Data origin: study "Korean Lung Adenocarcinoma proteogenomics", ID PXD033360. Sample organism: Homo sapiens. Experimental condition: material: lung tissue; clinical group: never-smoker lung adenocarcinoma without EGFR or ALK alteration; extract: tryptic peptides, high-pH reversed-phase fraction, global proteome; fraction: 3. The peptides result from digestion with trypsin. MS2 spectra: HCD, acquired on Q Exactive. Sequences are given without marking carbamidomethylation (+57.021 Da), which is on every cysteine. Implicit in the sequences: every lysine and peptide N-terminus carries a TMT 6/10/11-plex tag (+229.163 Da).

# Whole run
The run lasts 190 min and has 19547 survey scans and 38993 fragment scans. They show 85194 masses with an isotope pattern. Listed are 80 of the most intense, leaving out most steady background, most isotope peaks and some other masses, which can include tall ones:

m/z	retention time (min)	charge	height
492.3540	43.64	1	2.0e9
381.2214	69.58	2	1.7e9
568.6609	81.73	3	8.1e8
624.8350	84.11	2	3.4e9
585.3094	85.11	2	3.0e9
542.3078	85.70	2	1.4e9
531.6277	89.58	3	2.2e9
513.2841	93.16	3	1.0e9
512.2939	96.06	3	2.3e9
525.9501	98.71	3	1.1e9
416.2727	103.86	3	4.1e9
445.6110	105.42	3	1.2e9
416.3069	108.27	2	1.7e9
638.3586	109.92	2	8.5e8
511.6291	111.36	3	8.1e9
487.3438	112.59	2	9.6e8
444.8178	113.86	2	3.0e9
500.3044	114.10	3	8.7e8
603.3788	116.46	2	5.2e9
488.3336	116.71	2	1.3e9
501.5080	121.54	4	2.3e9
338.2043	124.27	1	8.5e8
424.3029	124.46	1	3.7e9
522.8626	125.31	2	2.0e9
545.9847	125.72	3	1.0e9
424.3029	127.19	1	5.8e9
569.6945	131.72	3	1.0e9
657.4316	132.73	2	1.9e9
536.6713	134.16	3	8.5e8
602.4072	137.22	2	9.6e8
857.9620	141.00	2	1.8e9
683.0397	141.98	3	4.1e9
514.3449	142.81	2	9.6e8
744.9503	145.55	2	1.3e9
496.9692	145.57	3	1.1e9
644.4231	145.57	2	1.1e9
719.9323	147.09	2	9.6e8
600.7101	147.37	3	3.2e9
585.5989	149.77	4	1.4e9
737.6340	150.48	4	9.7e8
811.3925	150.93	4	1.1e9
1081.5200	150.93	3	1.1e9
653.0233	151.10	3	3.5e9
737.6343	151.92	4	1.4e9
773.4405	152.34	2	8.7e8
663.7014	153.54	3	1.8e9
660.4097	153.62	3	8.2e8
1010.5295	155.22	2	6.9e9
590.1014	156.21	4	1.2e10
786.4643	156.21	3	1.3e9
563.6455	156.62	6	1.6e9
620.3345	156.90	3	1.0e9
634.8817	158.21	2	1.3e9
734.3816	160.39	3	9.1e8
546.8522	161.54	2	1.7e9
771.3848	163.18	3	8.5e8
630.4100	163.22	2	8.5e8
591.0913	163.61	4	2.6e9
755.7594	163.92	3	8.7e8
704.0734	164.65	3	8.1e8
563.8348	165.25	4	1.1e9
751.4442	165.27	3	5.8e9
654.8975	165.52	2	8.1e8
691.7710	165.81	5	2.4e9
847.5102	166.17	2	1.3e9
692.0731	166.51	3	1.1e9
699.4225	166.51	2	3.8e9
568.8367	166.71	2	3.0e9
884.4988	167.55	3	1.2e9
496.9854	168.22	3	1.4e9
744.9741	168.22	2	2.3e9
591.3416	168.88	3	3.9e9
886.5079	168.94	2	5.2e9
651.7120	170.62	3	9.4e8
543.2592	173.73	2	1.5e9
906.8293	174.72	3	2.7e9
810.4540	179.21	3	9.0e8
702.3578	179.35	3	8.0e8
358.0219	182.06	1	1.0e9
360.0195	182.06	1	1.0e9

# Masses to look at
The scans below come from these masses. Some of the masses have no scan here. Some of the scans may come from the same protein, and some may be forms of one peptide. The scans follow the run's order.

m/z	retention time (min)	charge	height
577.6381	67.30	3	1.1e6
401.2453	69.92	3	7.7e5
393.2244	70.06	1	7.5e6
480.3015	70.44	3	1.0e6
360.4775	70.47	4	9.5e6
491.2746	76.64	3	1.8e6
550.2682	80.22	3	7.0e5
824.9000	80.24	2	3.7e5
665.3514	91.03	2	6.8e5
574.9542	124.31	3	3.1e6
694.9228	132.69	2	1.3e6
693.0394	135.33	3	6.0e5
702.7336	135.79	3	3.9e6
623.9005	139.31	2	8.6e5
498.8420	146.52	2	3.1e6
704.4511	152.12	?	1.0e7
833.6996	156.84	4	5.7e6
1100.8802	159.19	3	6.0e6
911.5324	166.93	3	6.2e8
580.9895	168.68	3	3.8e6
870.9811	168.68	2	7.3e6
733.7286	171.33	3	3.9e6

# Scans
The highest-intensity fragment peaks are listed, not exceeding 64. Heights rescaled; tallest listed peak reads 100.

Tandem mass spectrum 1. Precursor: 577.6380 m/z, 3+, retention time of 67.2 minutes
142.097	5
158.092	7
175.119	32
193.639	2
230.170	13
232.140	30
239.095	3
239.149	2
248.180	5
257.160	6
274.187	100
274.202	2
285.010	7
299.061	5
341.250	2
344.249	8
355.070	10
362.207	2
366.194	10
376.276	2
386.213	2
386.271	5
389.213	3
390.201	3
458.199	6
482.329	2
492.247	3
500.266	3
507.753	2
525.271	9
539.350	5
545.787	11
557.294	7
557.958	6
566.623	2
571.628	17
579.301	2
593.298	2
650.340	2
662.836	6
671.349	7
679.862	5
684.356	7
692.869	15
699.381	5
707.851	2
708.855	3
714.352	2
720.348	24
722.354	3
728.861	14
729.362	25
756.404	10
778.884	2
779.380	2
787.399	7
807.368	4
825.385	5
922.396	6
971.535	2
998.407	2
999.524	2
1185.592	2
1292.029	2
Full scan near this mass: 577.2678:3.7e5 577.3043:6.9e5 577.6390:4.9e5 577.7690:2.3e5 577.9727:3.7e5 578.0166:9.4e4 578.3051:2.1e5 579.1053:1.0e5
Assignments: 158.092 [y_1-17], 175.119 [y_1], 193.639 [b_1^2], 230.170 [cleaved tag], 257.160 [y_2-17], 274.187 [y_2], 366.194 [y_6^2], 386.271 [b_1], 389.213 [y_3], 458.199 [internal GERD], 482.329 [b_2-17], 500.266 [b_7^2], 507.753 [y_9^2], 539.350 [b_3-17], 571.628 [p-17^3], 593.298 [b_9^2], 662.836 [b_10-17^2], 671.349 [b_10^2], 699.381 [b_4-17], 714.352 [y_6-17], 720.348 [b_11-17^2], 728.861 [b_11^2], 729.362 [b_11^2 13C], 756.404 [b_5-17], 971.535 [a_7], 999.524 [b_7], 1185.592 [b_9]
Assignment: RLGCGPEGERDVR with an M+1 precursor
Confidence: 0.99
Protein: Protein kinase C alpha type (PRKCA, P17252)

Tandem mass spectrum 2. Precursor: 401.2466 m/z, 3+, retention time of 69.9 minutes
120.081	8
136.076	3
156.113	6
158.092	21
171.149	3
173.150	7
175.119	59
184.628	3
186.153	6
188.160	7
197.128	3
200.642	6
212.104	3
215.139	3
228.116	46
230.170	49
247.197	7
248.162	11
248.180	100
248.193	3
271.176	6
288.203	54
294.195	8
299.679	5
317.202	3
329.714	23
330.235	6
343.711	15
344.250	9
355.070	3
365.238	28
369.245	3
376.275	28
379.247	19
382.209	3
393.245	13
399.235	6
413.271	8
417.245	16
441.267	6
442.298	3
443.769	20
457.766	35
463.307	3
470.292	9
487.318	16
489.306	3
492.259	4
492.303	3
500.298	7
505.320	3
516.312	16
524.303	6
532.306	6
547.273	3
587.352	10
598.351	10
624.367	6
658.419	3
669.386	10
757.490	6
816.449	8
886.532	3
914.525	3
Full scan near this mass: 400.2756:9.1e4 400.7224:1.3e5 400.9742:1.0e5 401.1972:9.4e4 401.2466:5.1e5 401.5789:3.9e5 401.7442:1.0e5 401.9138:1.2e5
Assignments: 158.092 [y_1-17], 175.119 [y_1], 230.170 [cleaved tag], 271.176 [y_2-17], 288.203 [y_2], 299.679 [b_3-17^2], 343.711 [b_4^2], 393.245 [b_5^2], 399.235 [y_3-18], 417.245 [y_3], 457.766 [b_6^2], 470.292 [b_2-17], 487.318 [b_2], 516.312 [y_4], 587.352 [y_5], 598.351 [b_3-17], 669.386 [b_4-17], 816.449 [y_7], 886.532 [a_6], 914.525 [b_6]
Assignment: RTQAVELR
Confidence: 0.99
Protein: 3'-5' exoribonuclease HELZ2 (HELZ2, Q9BYK8)

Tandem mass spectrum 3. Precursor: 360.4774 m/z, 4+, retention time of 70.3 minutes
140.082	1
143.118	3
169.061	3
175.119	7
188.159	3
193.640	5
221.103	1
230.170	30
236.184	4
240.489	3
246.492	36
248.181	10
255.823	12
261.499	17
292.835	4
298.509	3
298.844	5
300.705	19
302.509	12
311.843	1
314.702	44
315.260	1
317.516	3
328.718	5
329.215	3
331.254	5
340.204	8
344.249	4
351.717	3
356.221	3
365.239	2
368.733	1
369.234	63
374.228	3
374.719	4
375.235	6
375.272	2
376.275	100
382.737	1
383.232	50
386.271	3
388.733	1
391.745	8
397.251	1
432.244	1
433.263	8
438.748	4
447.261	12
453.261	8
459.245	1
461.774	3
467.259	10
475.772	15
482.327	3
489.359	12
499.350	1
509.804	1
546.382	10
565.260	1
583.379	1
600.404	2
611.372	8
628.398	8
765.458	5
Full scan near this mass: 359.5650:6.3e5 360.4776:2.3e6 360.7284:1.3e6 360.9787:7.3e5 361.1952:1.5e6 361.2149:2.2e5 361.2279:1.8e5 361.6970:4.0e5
Assignments: 193.640 [b_1^2], 230.170 [cleaved tag], 255.823 [b_4^3], 298.509 [b_5^3], 314.702 [b_3^2], 317.516 [b_6^3], 356.221 [p-17^4], 374.228 [b_4-18^2], 374.719 [b_4-17^2], 376.275 [y_1], 383.232 [b_4^2], 386.271 [b_1], 438.748 [b_5-17^2], 447.261 [b_5^2], 467.259 [b_6-17^2], 475.772 [b_6^2], 482.327 [b_2-17], 489.359 [y_2], 499.350 [b_2], 546.382 [y_3], 600.404 [a_3], 611.372 [b_3-17], 628.398 [b_3], 765.458 [b_4]
Assignment: RLEHQGIK
Confidence: 0.99
Protein: Vacuolar protein sorting-associated protein 26B (VPS26B, Q4G0F5)

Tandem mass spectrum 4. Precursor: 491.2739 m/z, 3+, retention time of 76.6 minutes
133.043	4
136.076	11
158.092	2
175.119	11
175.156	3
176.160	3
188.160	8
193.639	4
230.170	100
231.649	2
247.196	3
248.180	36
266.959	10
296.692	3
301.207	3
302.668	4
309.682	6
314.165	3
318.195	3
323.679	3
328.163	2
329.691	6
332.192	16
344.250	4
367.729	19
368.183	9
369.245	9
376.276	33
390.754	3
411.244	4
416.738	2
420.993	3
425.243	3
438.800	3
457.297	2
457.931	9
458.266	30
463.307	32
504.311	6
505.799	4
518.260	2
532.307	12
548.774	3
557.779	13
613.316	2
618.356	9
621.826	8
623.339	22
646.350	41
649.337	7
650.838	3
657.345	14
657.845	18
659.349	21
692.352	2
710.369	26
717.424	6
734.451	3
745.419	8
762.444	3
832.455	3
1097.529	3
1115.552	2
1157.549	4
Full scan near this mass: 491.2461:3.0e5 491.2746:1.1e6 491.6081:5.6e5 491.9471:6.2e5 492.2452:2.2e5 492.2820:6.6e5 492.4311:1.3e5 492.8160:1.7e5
Assignments: 133.043 [Imm-C(cam)], 136.076 [Imm-Y], 193.639 [b_1^2], 230.170 [cleaved tag], 323.679 [b_3-17^2], 332.192 [b_3^2], 376.276 [y_1], 425.243 [b_5^2], 463.307 [y_2], 532.307 [b_2-17], 548.774 [b_7^2], 623.339 [y_3], 646.350 [b_3-17], 710.369 [y_4], 734.451 [a_4], 745.419 [b_4-17], 762.444 [b_4], 832.455 [b_5-17]
Assignment: RYNVSCSK
Confidence: 0.99
Protein: Polyhomeotic-like protein 3 (PHC3, Q8NDX5)

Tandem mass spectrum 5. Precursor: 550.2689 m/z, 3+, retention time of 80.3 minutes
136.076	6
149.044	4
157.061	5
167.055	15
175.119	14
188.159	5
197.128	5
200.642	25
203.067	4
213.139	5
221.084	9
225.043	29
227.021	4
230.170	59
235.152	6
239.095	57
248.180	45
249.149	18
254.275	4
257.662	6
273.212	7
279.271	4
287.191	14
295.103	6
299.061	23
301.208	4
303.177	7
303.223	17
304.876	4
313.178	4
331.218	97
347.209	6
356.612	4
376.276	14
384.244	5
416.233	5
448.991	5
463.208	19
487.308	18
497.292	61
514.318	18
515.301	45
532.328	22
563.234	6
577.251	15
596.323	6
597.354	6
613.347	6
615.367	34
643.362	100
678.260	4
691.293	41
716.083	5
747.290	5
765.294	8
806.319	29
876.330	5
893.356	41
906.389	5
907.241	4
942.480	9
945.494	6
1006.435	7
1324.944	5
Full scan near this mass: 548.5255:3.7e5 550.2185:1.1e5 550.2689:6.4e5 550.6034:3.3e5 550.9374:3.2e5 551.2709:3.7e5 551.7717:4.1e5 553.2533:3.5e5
Assignments: 203.067 [internal SD], 230.170 [cleaved tag], 303.177 [y_2], 303.223 [a_1], 331.218 [b_1], 463.208 [y_3], 487.308 [a_3], 497.292 [b_3-18], 515.301 [b_3], 577.251 [y_4], 615.367 [a_4], 643.362 [b_4], 691.293 [y_5], 806.319 [y_6], 876.330 [y_7-17], 893.356 [y_7], 1006.435 [y_8]
Assignment: TPSQLSDNNCRQ
Confidence: 0.99
Protein: Vacuolar protein sorting-associated protein 26B (VPS26B, Q4G0F5)

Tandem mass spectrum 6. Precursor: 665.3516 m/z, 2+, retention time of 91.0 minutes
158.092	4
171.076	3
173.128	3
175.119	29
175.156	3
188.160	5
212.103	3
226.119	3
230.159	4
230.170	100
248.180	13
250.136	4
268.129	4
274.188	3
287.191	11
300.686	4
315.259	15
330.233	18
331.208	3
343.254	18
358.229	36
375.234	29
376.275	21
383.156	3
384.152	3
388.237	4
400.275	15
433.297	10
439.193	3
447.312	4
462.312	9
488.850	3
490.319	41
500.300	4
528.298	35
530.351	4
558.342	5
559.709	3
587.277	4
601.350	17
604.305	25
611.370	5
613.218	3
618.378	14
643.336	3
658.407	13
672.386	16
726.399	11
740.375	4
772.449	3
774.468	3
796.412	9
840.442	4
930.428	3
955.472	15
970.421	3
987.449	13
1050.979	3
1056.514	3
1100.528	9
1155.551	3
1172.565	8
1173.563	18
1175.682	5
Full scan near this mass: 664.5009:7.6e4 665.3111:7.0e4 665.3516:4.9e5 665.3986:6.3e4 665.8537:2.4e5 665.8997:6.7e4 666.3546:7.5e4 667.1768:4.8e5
Assignments: 158.092 [y_1-17], 175.119 [y_1], 230.170 [cleaved tag], 274.188 [y_2], 315.259 [a_1], 343.254 [b_1], 375.234 [y_3], 384.152 [internal GPND], 400.275 [b_2], 587.277 [y_5-17], 604.305 [y_5], 611.370 [b_4], 726.399 [b_5], 840.442 [b_6], 930.428 [y_8], 955.472 [b_7], 970.421 [y_9-17], 987.449 [y_9], 1056.514 [b_8]
Assignment: LGPNDNDTVR
Confidence: 0.99
Protein: E3 ubiquitin-protein ligase SMURF2 (SMURF2, Q9HAU4)
Probable second peptide in the scan: GTGLNPNAK/2 at m/z 665.40, with 376.275 [y_1], 388.237 [b_2], 447.312 [y_2], 558.342 [b_4], 658.407 [y_4], 672.386 [b_5], 772.449 [y_5]

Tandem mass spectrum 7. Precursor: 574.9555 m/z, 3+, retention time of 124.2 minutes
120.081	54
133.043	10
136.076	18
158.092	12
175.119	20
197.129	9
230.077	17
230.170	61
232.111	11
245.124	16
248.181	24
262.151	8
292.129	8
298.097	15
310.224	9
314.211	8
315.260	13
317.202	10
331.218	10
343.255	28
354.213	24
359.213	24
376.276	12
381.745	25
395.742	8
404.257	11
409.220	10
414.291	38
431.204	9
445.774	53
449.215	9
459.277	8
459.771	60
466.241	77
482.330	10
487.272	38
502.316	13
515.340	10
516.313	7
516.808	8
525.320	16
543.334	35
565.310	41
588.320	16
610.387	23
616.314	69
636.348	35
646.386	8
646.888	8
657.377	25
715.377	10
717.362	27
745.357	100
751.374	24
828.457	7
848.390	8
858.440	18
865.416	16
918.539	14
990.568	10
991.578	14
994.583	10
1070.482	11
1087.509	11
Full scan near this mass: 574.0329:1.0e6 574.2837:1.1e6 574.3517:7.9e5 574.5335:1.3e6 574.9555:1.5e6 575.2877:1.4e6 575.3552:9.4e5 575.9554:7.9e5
Assignments: 120.081 [Imm-F], 158.092 [y_1-17], 175.119 [y_1], 230.077 [internal ND], 230.170 [cleaved tag], 245.124 [y_2-17], 262.151 [y_2], 292.129 [internal GFS], 331.218 [a_1], 359.213 [b_1], 409.220 [y_3], 449.215 [y_4-17], 459.277 [a_2], 466.241 [y_4], 487.272 [b_2], 565.310 [y_5], 588.320 [a_3], 616.314 [b_3], 636.348 [y_6], 717.362 [a_4], 745.357 [b_4], 751.374 [y_7], 848.390 [y_8-17], 858.440 [b_5], 865.416 [y_8], 1070.482 [b_7-17], 1087.509 [b_7]
Assignment: EQEELNDAVGFSR
Confidence: 0.99
Protein: Poly(A)-specific ribonuclease PARN (PARN, O95453)

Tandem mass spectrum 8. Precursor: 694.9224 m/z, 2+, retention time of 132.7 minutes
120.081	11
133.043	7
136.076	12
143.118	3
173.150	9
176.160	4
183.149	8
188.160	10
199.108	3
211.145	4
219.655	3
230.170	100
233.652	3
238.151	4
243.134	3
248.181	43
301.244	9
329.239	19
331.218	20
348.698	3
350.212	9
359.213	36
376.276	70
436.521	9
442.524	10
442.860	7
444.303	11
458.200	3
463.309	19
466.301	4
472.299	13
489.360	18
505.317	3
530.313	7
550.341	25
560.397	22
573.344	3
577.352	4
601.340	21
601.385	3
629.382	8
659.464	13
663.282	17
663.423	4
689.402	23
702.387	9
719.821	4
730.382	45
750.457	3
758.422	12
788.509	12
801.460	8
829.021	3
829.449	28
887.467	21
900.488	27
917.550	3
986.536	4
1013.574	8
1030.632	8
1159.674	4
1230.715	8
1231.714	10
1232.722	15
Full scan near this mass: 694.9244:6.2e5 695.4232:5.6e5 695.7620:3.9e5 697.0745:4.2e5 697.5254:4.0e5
Assignments: 230.170 [cleaved tag], 243.134 [internal LE], 331.218 [a_1], 359.213 [b_1], 376.276 [y_1], 444.303 [a_2], 472.299 [b_2], 489.360 [y_2], 560.397 [y_3], 573.344 [a_3], 601.340 [b_3], 659.464 [y_4], 702.387 [a_4], 730.382 [b_4], 788.509 [y_5], 801.460 [a_5], 829.449 [b_5], 900.488 [b_6], 917.550 [y_6], 1013.574 [b_7], 1030.632 [y_7]
Assignment: ELEEVAIK
Confidence: 0.99
Protein: T-complex protein 11-like protein 1 (TCP11L1, Q9NUJ3)

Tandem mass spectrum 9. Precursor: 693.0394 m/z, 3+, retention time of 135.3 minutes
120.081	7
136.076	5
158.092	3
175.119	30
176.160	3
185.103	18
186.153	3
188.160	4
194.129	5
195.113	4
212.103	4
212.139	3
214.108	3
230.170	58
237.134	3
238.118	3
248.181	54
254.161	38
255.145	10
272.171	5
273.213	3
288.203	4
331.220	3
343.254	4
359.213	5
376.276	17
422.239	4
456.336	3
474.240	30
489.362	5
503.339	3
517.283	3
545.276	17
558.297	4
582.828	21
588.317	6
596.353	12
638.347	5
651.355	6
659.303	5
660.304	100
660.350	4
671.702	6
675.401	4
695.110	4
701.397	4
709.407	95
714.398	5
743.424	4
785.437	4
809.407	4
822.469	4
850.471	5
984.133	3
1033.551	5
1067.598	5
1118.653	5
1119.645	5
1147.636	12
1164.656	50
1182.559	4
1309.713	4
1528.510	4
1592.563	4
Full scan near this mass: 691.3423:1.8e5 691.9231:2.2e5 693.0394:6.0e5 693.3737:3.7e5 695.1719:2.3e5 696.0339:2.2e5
Assignments: 120.081 [Imm-F], 158.092 [y_1-17], 175.119 [y_1], 195.113 [internal PP], 212.103 [internal PN], 230.170 [cleaved tag], 254.161 [y_2-18], 255.145 [y_2-17], 272.171 [y_2], 331.220 [a_1], 359.213 [b_1], 422.239 [internal PPVQ], 474.240 [b_2], 517.283 [a_3], 545.276 [b_3], 582.828 [y_10^2], 596.353 [y_5], 660.304 [b_4], 709.407 [y_12^2], 743.424 [y_6], 1067.598 [y_9], 1147.636 [y_10-17], 1164.656 [y_10]
Assignment: EN[+0.9840]ADPRPPVQFPNLPR
Confidence: 0.99
Protein: Protein DDI1 homolog 2 (DDI2, Q5TDH0)

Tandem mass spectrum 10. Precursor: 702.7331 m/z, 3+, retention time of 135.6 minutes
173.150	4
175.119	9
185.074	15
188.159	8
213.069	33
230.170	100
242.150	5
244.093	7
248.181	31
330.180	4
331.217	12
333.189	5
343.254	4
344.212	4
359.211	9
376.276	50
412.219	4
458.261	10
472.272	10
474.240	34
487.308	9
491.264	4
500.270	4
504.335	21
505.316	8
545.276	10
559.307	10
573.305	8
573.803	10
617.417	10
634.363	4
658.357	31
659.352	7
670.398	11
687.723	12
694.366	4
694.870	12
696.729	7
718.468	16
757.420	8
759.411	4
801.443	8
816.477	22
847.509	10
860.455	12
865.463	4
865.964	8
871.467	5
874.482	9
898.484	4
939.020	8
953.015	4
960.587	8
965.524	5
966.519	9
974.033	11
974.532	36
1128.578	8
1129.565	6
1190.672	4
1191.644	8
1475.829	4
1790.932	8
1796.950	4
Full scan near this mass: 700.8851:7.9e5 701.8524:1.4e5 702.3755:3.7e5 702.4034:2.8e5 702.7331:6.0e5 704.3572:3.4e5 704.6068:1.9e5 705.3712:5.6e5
Assignments: 230.170 [cleaved tag], 331.217 [a_1], 359.211 [b_1], 376.276 [y_1], 458.261 [b_6^2], 474.240 [b_2], 487.308 [y_2-17], 500.270 [b_7-17^2], 504.335 [y_2], 545.276 [b_3], 573.305 [b_8^2], 573.803 [b_8^2 13C], 617.417 [y_3], 658.357 [b_4], 694.366 [b_10^2], 694.870 [b_10^2 13C], 696.729 [p-17^3], 718.468 [y_4], 759.411 [b_5], 801.443 [b_12^2], 816.477 [y_12^2], 847.509 [y_5], 865.463 [b_13^2], 865.964 [b_13^2 13C], 898.484 [b_6-17], 960.587 [y_6], 1128.578 [b_8-17], 1190.672 [y_8]
Assignment: EDALTRTELETLQK with an M+1 precursor
Confidence: 0.99
Protein: DnaJ homolog subfamily C member 1 (DNAJC1, Q96KC8)

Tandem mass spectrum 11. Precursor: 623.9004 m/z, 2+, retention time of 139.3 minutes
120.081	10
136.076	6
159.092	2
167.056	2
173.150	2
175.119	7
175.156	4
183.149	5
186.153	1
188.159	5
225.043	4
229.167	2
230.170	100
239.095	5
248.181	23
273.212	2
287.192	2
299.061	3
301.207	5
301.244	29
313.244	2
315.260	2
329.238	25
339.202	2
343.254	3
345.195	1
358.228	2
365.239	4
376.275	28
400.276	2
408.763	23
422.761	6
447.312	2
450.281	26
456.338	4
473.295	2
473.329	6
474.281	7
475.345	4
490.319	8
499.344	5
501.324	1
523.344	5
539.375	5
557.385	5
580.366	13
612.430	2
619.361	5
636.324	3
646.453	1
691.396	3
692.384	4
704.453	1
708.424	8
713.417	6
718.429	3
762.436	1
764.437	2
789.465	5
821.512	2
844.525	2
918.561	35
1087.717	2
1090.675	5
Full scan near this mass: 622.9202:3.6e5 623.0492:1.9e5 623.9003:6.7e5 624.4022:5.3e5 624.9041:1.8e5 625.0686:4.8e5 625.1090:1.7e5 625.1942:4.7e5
Assignments: 120.081 [Imm-F], 230.170 [cleaved tag], 301.244 [a_1], 329.238 [b_1], 339.202 [internal PLQ], 376.275 [y_1], 523.344 [y_2], 539.375 [b_3], 580.366 [y_3], 691.396 [y_4-17], 708.424 [y_4], 821.512 [y_5], 918.561 [y_6]
Assignment: VPLQGFK
Confidence: 0.99
Protein: E3 ubiquitin-protein ligase SMURF2 (SMURF2, Q9HAU4) (or a close relative)

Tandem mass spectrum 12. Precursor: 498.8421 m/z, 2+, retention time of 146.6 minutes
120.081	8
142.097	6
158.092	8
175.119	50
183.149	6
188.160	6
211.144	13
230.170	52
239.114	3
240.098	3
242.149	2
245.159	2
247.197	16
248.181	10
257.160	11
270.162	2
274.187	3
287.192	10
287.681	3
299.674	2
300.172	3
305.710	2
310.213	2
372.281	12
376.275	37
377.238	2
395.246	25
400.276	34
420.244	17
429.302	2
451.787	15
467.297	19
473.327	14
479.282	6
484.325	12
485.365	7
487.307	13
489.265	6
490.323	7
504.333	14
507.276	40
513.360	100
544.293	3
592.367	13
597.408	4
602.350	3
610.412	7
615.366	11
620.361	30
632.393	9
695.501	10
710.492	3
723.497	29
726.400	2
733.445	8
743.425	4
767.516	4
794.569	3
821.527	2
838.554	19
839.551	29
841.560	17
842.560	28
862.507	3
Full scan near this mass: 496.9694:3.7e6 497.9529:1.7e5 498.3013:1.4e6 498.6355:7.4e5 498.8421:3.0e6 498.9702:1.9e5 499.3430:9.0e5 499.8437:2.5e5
Assignments: 158.092 [y_1-17], 175.119 [y_1], 230.170 [cleaved tag], 257.160 [y_2-17], 274.187 [y_2], 287.192 [b_1], 310.213 [internal PLV], 372.281 [a_2], 400.276 [b_2], 467.297 [y_4-17], 484.325 [y_4], 485.365 [a_3], 490.323 [p-17^2], 513.360 [b_3], 597.408 [y_5], 610.412 [b_4], 695.501 [a_5], 710.492 [y_6], 723.497 [b_5]
Assignment: GLLPLVR
Confidence: 0.85
Protein: B-cell lymphoma 3 protein (BCL3, P20749)

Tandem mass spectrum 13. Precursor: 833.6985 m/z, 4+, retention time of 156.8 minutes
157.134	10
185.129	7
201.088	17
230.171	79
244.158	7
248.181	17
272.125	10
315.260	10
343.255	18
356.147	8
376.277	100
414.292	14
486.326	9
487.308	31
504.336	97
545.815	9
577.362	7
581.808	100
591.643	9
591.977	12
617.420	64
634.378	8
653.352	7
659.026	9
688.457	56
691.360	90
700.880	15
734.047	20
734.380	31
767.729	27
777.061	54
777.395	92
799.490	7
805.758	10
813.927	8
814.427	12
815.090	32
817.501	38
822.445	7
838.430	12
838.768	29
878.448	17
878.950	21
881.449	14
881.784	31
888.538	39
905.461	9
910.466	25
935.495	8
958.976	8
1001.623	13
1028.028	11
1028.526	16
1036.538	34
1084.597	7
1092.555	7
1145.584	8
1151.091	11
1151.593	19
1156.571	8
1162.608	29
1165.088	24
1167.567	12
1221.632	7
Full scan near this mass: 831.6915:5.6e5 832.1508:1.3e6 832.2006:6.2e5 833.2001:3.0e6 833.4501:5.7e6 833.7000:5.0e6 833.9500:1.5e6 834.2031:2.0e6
Assignments: 157.134 [internal IA-28], 185.129 [internal IA], 201.088 [internal AE], 230.171 [cleaved tag], 244.158 [y_2-17^2], 272.125 [internal AEA], 315.260 [a_1], 343.255 [b_1], 356.147 [internal PEE], 376.277 [y_1], 414.292 [b_2], 486.326 [y_2-18], 487.308 [y_2-17], 504.336 [y_2], 577.362 [b_3], 581.808 [b_9^2], 591.643 [b_14^3], 591.977 [b_14^3 13C], 617.420 [y_3], 634.378 [b_4], 688.457 [y_4], 691.360 [b_17^3], 700.880 [b_11-17^2], 734.047 [b_18^3], 734.380 [b_18^3 13C], 777.061 [b_19^3], 777.395 [b_19^3 13C], 799.490 [y_5-18], 813.927 [b_13-17^2], 814.427 [b_13-17^2 13C], 817.501 [y_5], 822.445 [b_13^2], 838.430 [b_21^3], 838.768 [b_21^3 13C], 878.448 [b_14-17^2], 878.950 [b_14-17^2 13C], 881.449 [b_22^3], 881.784 [b_22^3 13C], 888.538 [y_6], 1001.623 [y_7], 1028.028 [b_17-17^2], 1028.526 [b_17-17^2 13C], 1036.538 [b_17^2], 1084.597 [y_17^2], 1145.584 [b_9-17], 1156.571 [b_19-17^2], 1162.608 [b_9], 1165.088 [b_19^2], 1221.632 [b_20^2]
Assignment: LAYGAGREDVRPEEIADQELAEALQK with an M+2 precursor
Confidence: 0.99
Protein: Protein DDI1 homolog 2 (DDI2, Q5TDH0)

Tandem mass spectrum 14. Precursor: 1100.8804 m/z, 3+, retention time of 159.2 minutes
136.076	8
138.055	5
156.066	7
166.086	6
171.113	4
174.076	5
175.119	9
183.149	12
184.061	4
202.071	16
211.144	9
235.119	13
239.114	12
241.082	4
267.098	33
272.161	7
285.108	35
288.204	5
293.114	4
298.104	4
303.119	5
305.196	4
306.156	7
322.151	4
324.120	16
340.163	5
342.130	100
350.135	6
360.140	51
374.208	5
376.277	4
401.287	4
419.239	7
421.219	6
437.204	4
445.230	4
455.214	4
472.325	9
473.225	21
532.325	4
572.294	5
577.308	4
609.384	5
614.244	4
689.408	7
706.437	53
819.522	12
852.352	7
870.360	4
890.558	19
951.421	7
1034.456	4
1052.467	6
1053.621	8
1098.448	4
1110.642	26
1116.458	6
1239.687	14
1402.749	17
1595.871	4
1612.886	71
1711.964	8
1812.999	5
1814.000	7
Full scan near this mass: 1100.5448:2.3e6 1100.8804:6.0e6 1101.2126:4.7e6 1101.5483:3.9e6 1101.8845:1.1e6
Assignments: no assignments
Assignment: no confident match

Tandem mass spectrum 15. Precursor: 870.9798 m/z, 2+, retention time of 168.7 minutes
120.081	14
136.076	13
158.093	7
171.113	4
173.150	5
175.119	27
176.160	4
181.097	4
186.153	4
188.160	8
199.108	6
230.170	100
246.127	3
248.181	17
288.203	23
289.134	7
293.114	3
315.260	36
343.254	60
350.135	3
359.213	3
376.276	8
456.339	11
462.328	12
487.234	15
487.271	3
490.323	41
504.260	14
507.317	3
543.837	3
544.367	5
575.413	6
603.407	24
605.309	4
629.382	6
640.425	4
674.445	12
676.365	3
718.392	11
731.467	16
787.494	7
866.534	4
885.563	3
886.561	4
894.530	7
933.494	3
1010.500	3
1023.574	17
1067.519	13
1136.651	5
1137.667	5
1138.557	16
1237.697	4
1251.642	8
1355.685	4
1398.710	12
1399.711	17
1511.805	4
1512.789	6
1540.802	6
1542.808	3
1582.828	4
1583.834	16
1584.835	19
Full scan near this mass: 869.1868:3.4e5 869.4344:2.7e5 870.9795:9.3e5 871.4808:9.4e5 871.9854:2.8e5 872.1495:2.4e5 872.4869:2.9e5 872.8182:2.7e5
Assignments: 120.081 [Imm-F], 136.076 [Imm-Y], 158.093 [y_1-17], 171.113 [internal TP-28], 175.119 [y_1], 181.097 [internal TP-18], 199.108 [internal TP], 230.170 [cleaved tag], 289.134 [y_2-17], 293.114 [internal YE], 315.260 [a_1], 343.254 [b_1], 350.135 [internal GYE], 462.328 [a_2], 487.234 [y_4-17], 490.323 [b_2], 504.260 [y_4], 575.413 [a_3], 603.407 [b_3], 605.309 [y_5], 674.445 [b_4], 718.392 [y_6], 731.467 [b_5], 866.534 [a_6], 894.530 [b_6], 1010.500 [y_8], 1023.574 [b_7], 1067.519 [y_9], 1136.651 [b_8], 1138.557 [y_10], 1237.697 [b_9], 1251.642 [y_11], 1398.710 [y_12], 1399.711 [y_12 13C]
Assignment: LFLAGYELTPTMR
Confidence: 0.99
Protein: Vacuolar protein sorting-associated protein 26B (VPS26B, Q4G0F5)

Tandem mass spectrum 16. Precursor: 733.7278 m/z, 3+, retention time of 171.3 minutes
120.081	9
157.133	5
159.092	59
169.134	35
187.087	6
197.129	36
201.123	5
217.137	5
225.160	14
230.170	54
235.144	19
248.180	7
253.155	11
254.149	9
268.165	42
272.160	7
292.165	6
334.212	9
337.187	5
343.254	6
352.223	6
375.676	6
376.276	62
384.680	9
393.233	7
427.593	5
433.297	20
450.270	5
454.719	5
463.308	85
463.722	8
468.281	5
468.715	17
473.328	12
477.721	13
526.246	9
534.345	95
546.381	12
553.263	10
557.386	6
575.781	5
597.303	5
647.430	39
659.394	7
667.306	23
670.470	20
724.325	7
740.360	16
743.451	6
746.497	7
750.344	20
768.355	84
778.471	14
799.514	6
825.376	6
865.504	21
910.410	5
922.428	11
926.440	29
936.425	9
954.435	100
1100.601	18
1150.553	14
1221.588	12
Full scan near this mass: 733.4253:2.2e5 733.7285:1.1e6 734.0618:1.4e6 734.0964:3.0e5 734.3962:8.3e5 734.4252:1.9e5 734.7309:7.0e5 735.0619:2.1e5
Assignments: 159.092 [Imm-W], 169.134 [internal PV-28], 197.129 [internal PV], 201.123 [internal IS], 230.170 [cleaved tag], 254.149 [internal AIS-18], 268.165 [internal PVA], 272.160 [internal AIS], 376.276 [y_1], 393.233 [b_1], 463.308 [y_2], 468.281 [internal PVAIS], 534.345 [y_3], 553.263 [b_2], 647.430 [y_4], 667.306 [b_3], 740.360 [a_4], 750.344 [b_4-18], 768.355 [b_4], 778.471 [y_5], 865.504 [y_6], 926.440 [a_5], 936.425 [b_5-18], 954.435 [b_5], 1150.553 [b_7], 1221.588 [b_8]
Assignment: YCNTWPVAISMLASK
Confidence: 0.99
Protein: Sorbitol dehydrogenase (SORD, Q00796)

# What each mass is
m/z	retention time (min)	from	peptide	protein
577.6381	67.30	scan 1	RLGCGPEGERDVR with an M+1 precursor	PRKCA
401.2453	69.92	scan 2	RTQAVELR	HELZ2
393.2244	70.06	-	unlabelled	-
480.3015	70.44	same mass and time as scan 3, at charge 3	RLEHQGIK	VPS26B
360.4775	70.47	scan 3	RLEHQGIK	VPS26B
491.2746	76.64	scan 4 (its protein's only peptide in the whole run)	RYNVSCSK	PHC3 (rests on one peptide)
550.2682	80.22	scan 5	TPSQLSDNNCRQ	VPS26B
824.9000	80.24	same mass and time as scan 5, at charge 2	TPSQLSDNNCRQ	VPS26B
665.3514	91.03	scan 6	LGPNDNDTVR	SMURF2
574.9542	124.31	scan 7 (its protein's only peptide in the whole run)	EQEELNDAVGFSR	PARN (rests on one peptide)
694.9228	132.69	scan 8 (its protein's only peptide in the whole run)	ELEEVAIK	TCP11L1 (rests on one peptide)
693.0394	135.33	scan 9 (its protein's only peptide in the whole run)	EN[+0.9840]ADPRPPVQFPNLPR	DDI2 (rests on one peptide)
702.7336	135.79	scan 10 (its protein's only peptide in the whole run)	EDALTRTELETLQK with an M+1 precursor	DNAJC1 (rests on one peptide)
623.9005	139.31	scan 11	VPLQGFK	SMURF2 (or a close relative)
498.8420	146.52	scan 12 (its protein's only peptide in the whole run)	GLLPLVR	BCL3 (rests on one peptide)
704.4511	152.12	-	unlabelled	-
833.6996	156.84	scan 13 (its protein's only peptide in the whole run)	LAYGAGREDVRPEEIADQELAEALQK with an M+2 precursor	DDI2 (rests on one peptide)
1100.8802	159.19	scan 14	unlabelled	-
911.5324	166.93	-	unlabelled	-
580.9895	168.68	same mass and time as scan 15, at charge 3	LFLAGYELTPTMR	VPS26B
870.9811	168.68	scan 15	LFLAGYELTPTMR	VPS26B
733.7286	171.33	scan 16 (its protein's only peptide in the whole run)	YCNTWPVAISMLASK	SORD (rests on one peptide)

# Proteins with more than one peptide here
- Scans 3, 5 and 15: 3 peptides of Vacuolar protein sorting-associated protein 26B (VPS26B, Q4G0F5). These scans cover residues 60-67, 248-260 and 325-336 of its 336 residues.
- Scans 6 and 11: 2 peptides of E3 ubiquitin-protein ligase SMURF2 (SMURF2, Q9HAU4). These scans cover residues 120-129 and 681-687 of its 748 residues. 1 of the peptides could also come from a close relative.
- Scans 9 and 13: 2 peptides of Protein DDI1 homolog 2 (DDI2, Q5TDH0). These scans cover residues 78-93 and 364-389 of its 399 residues.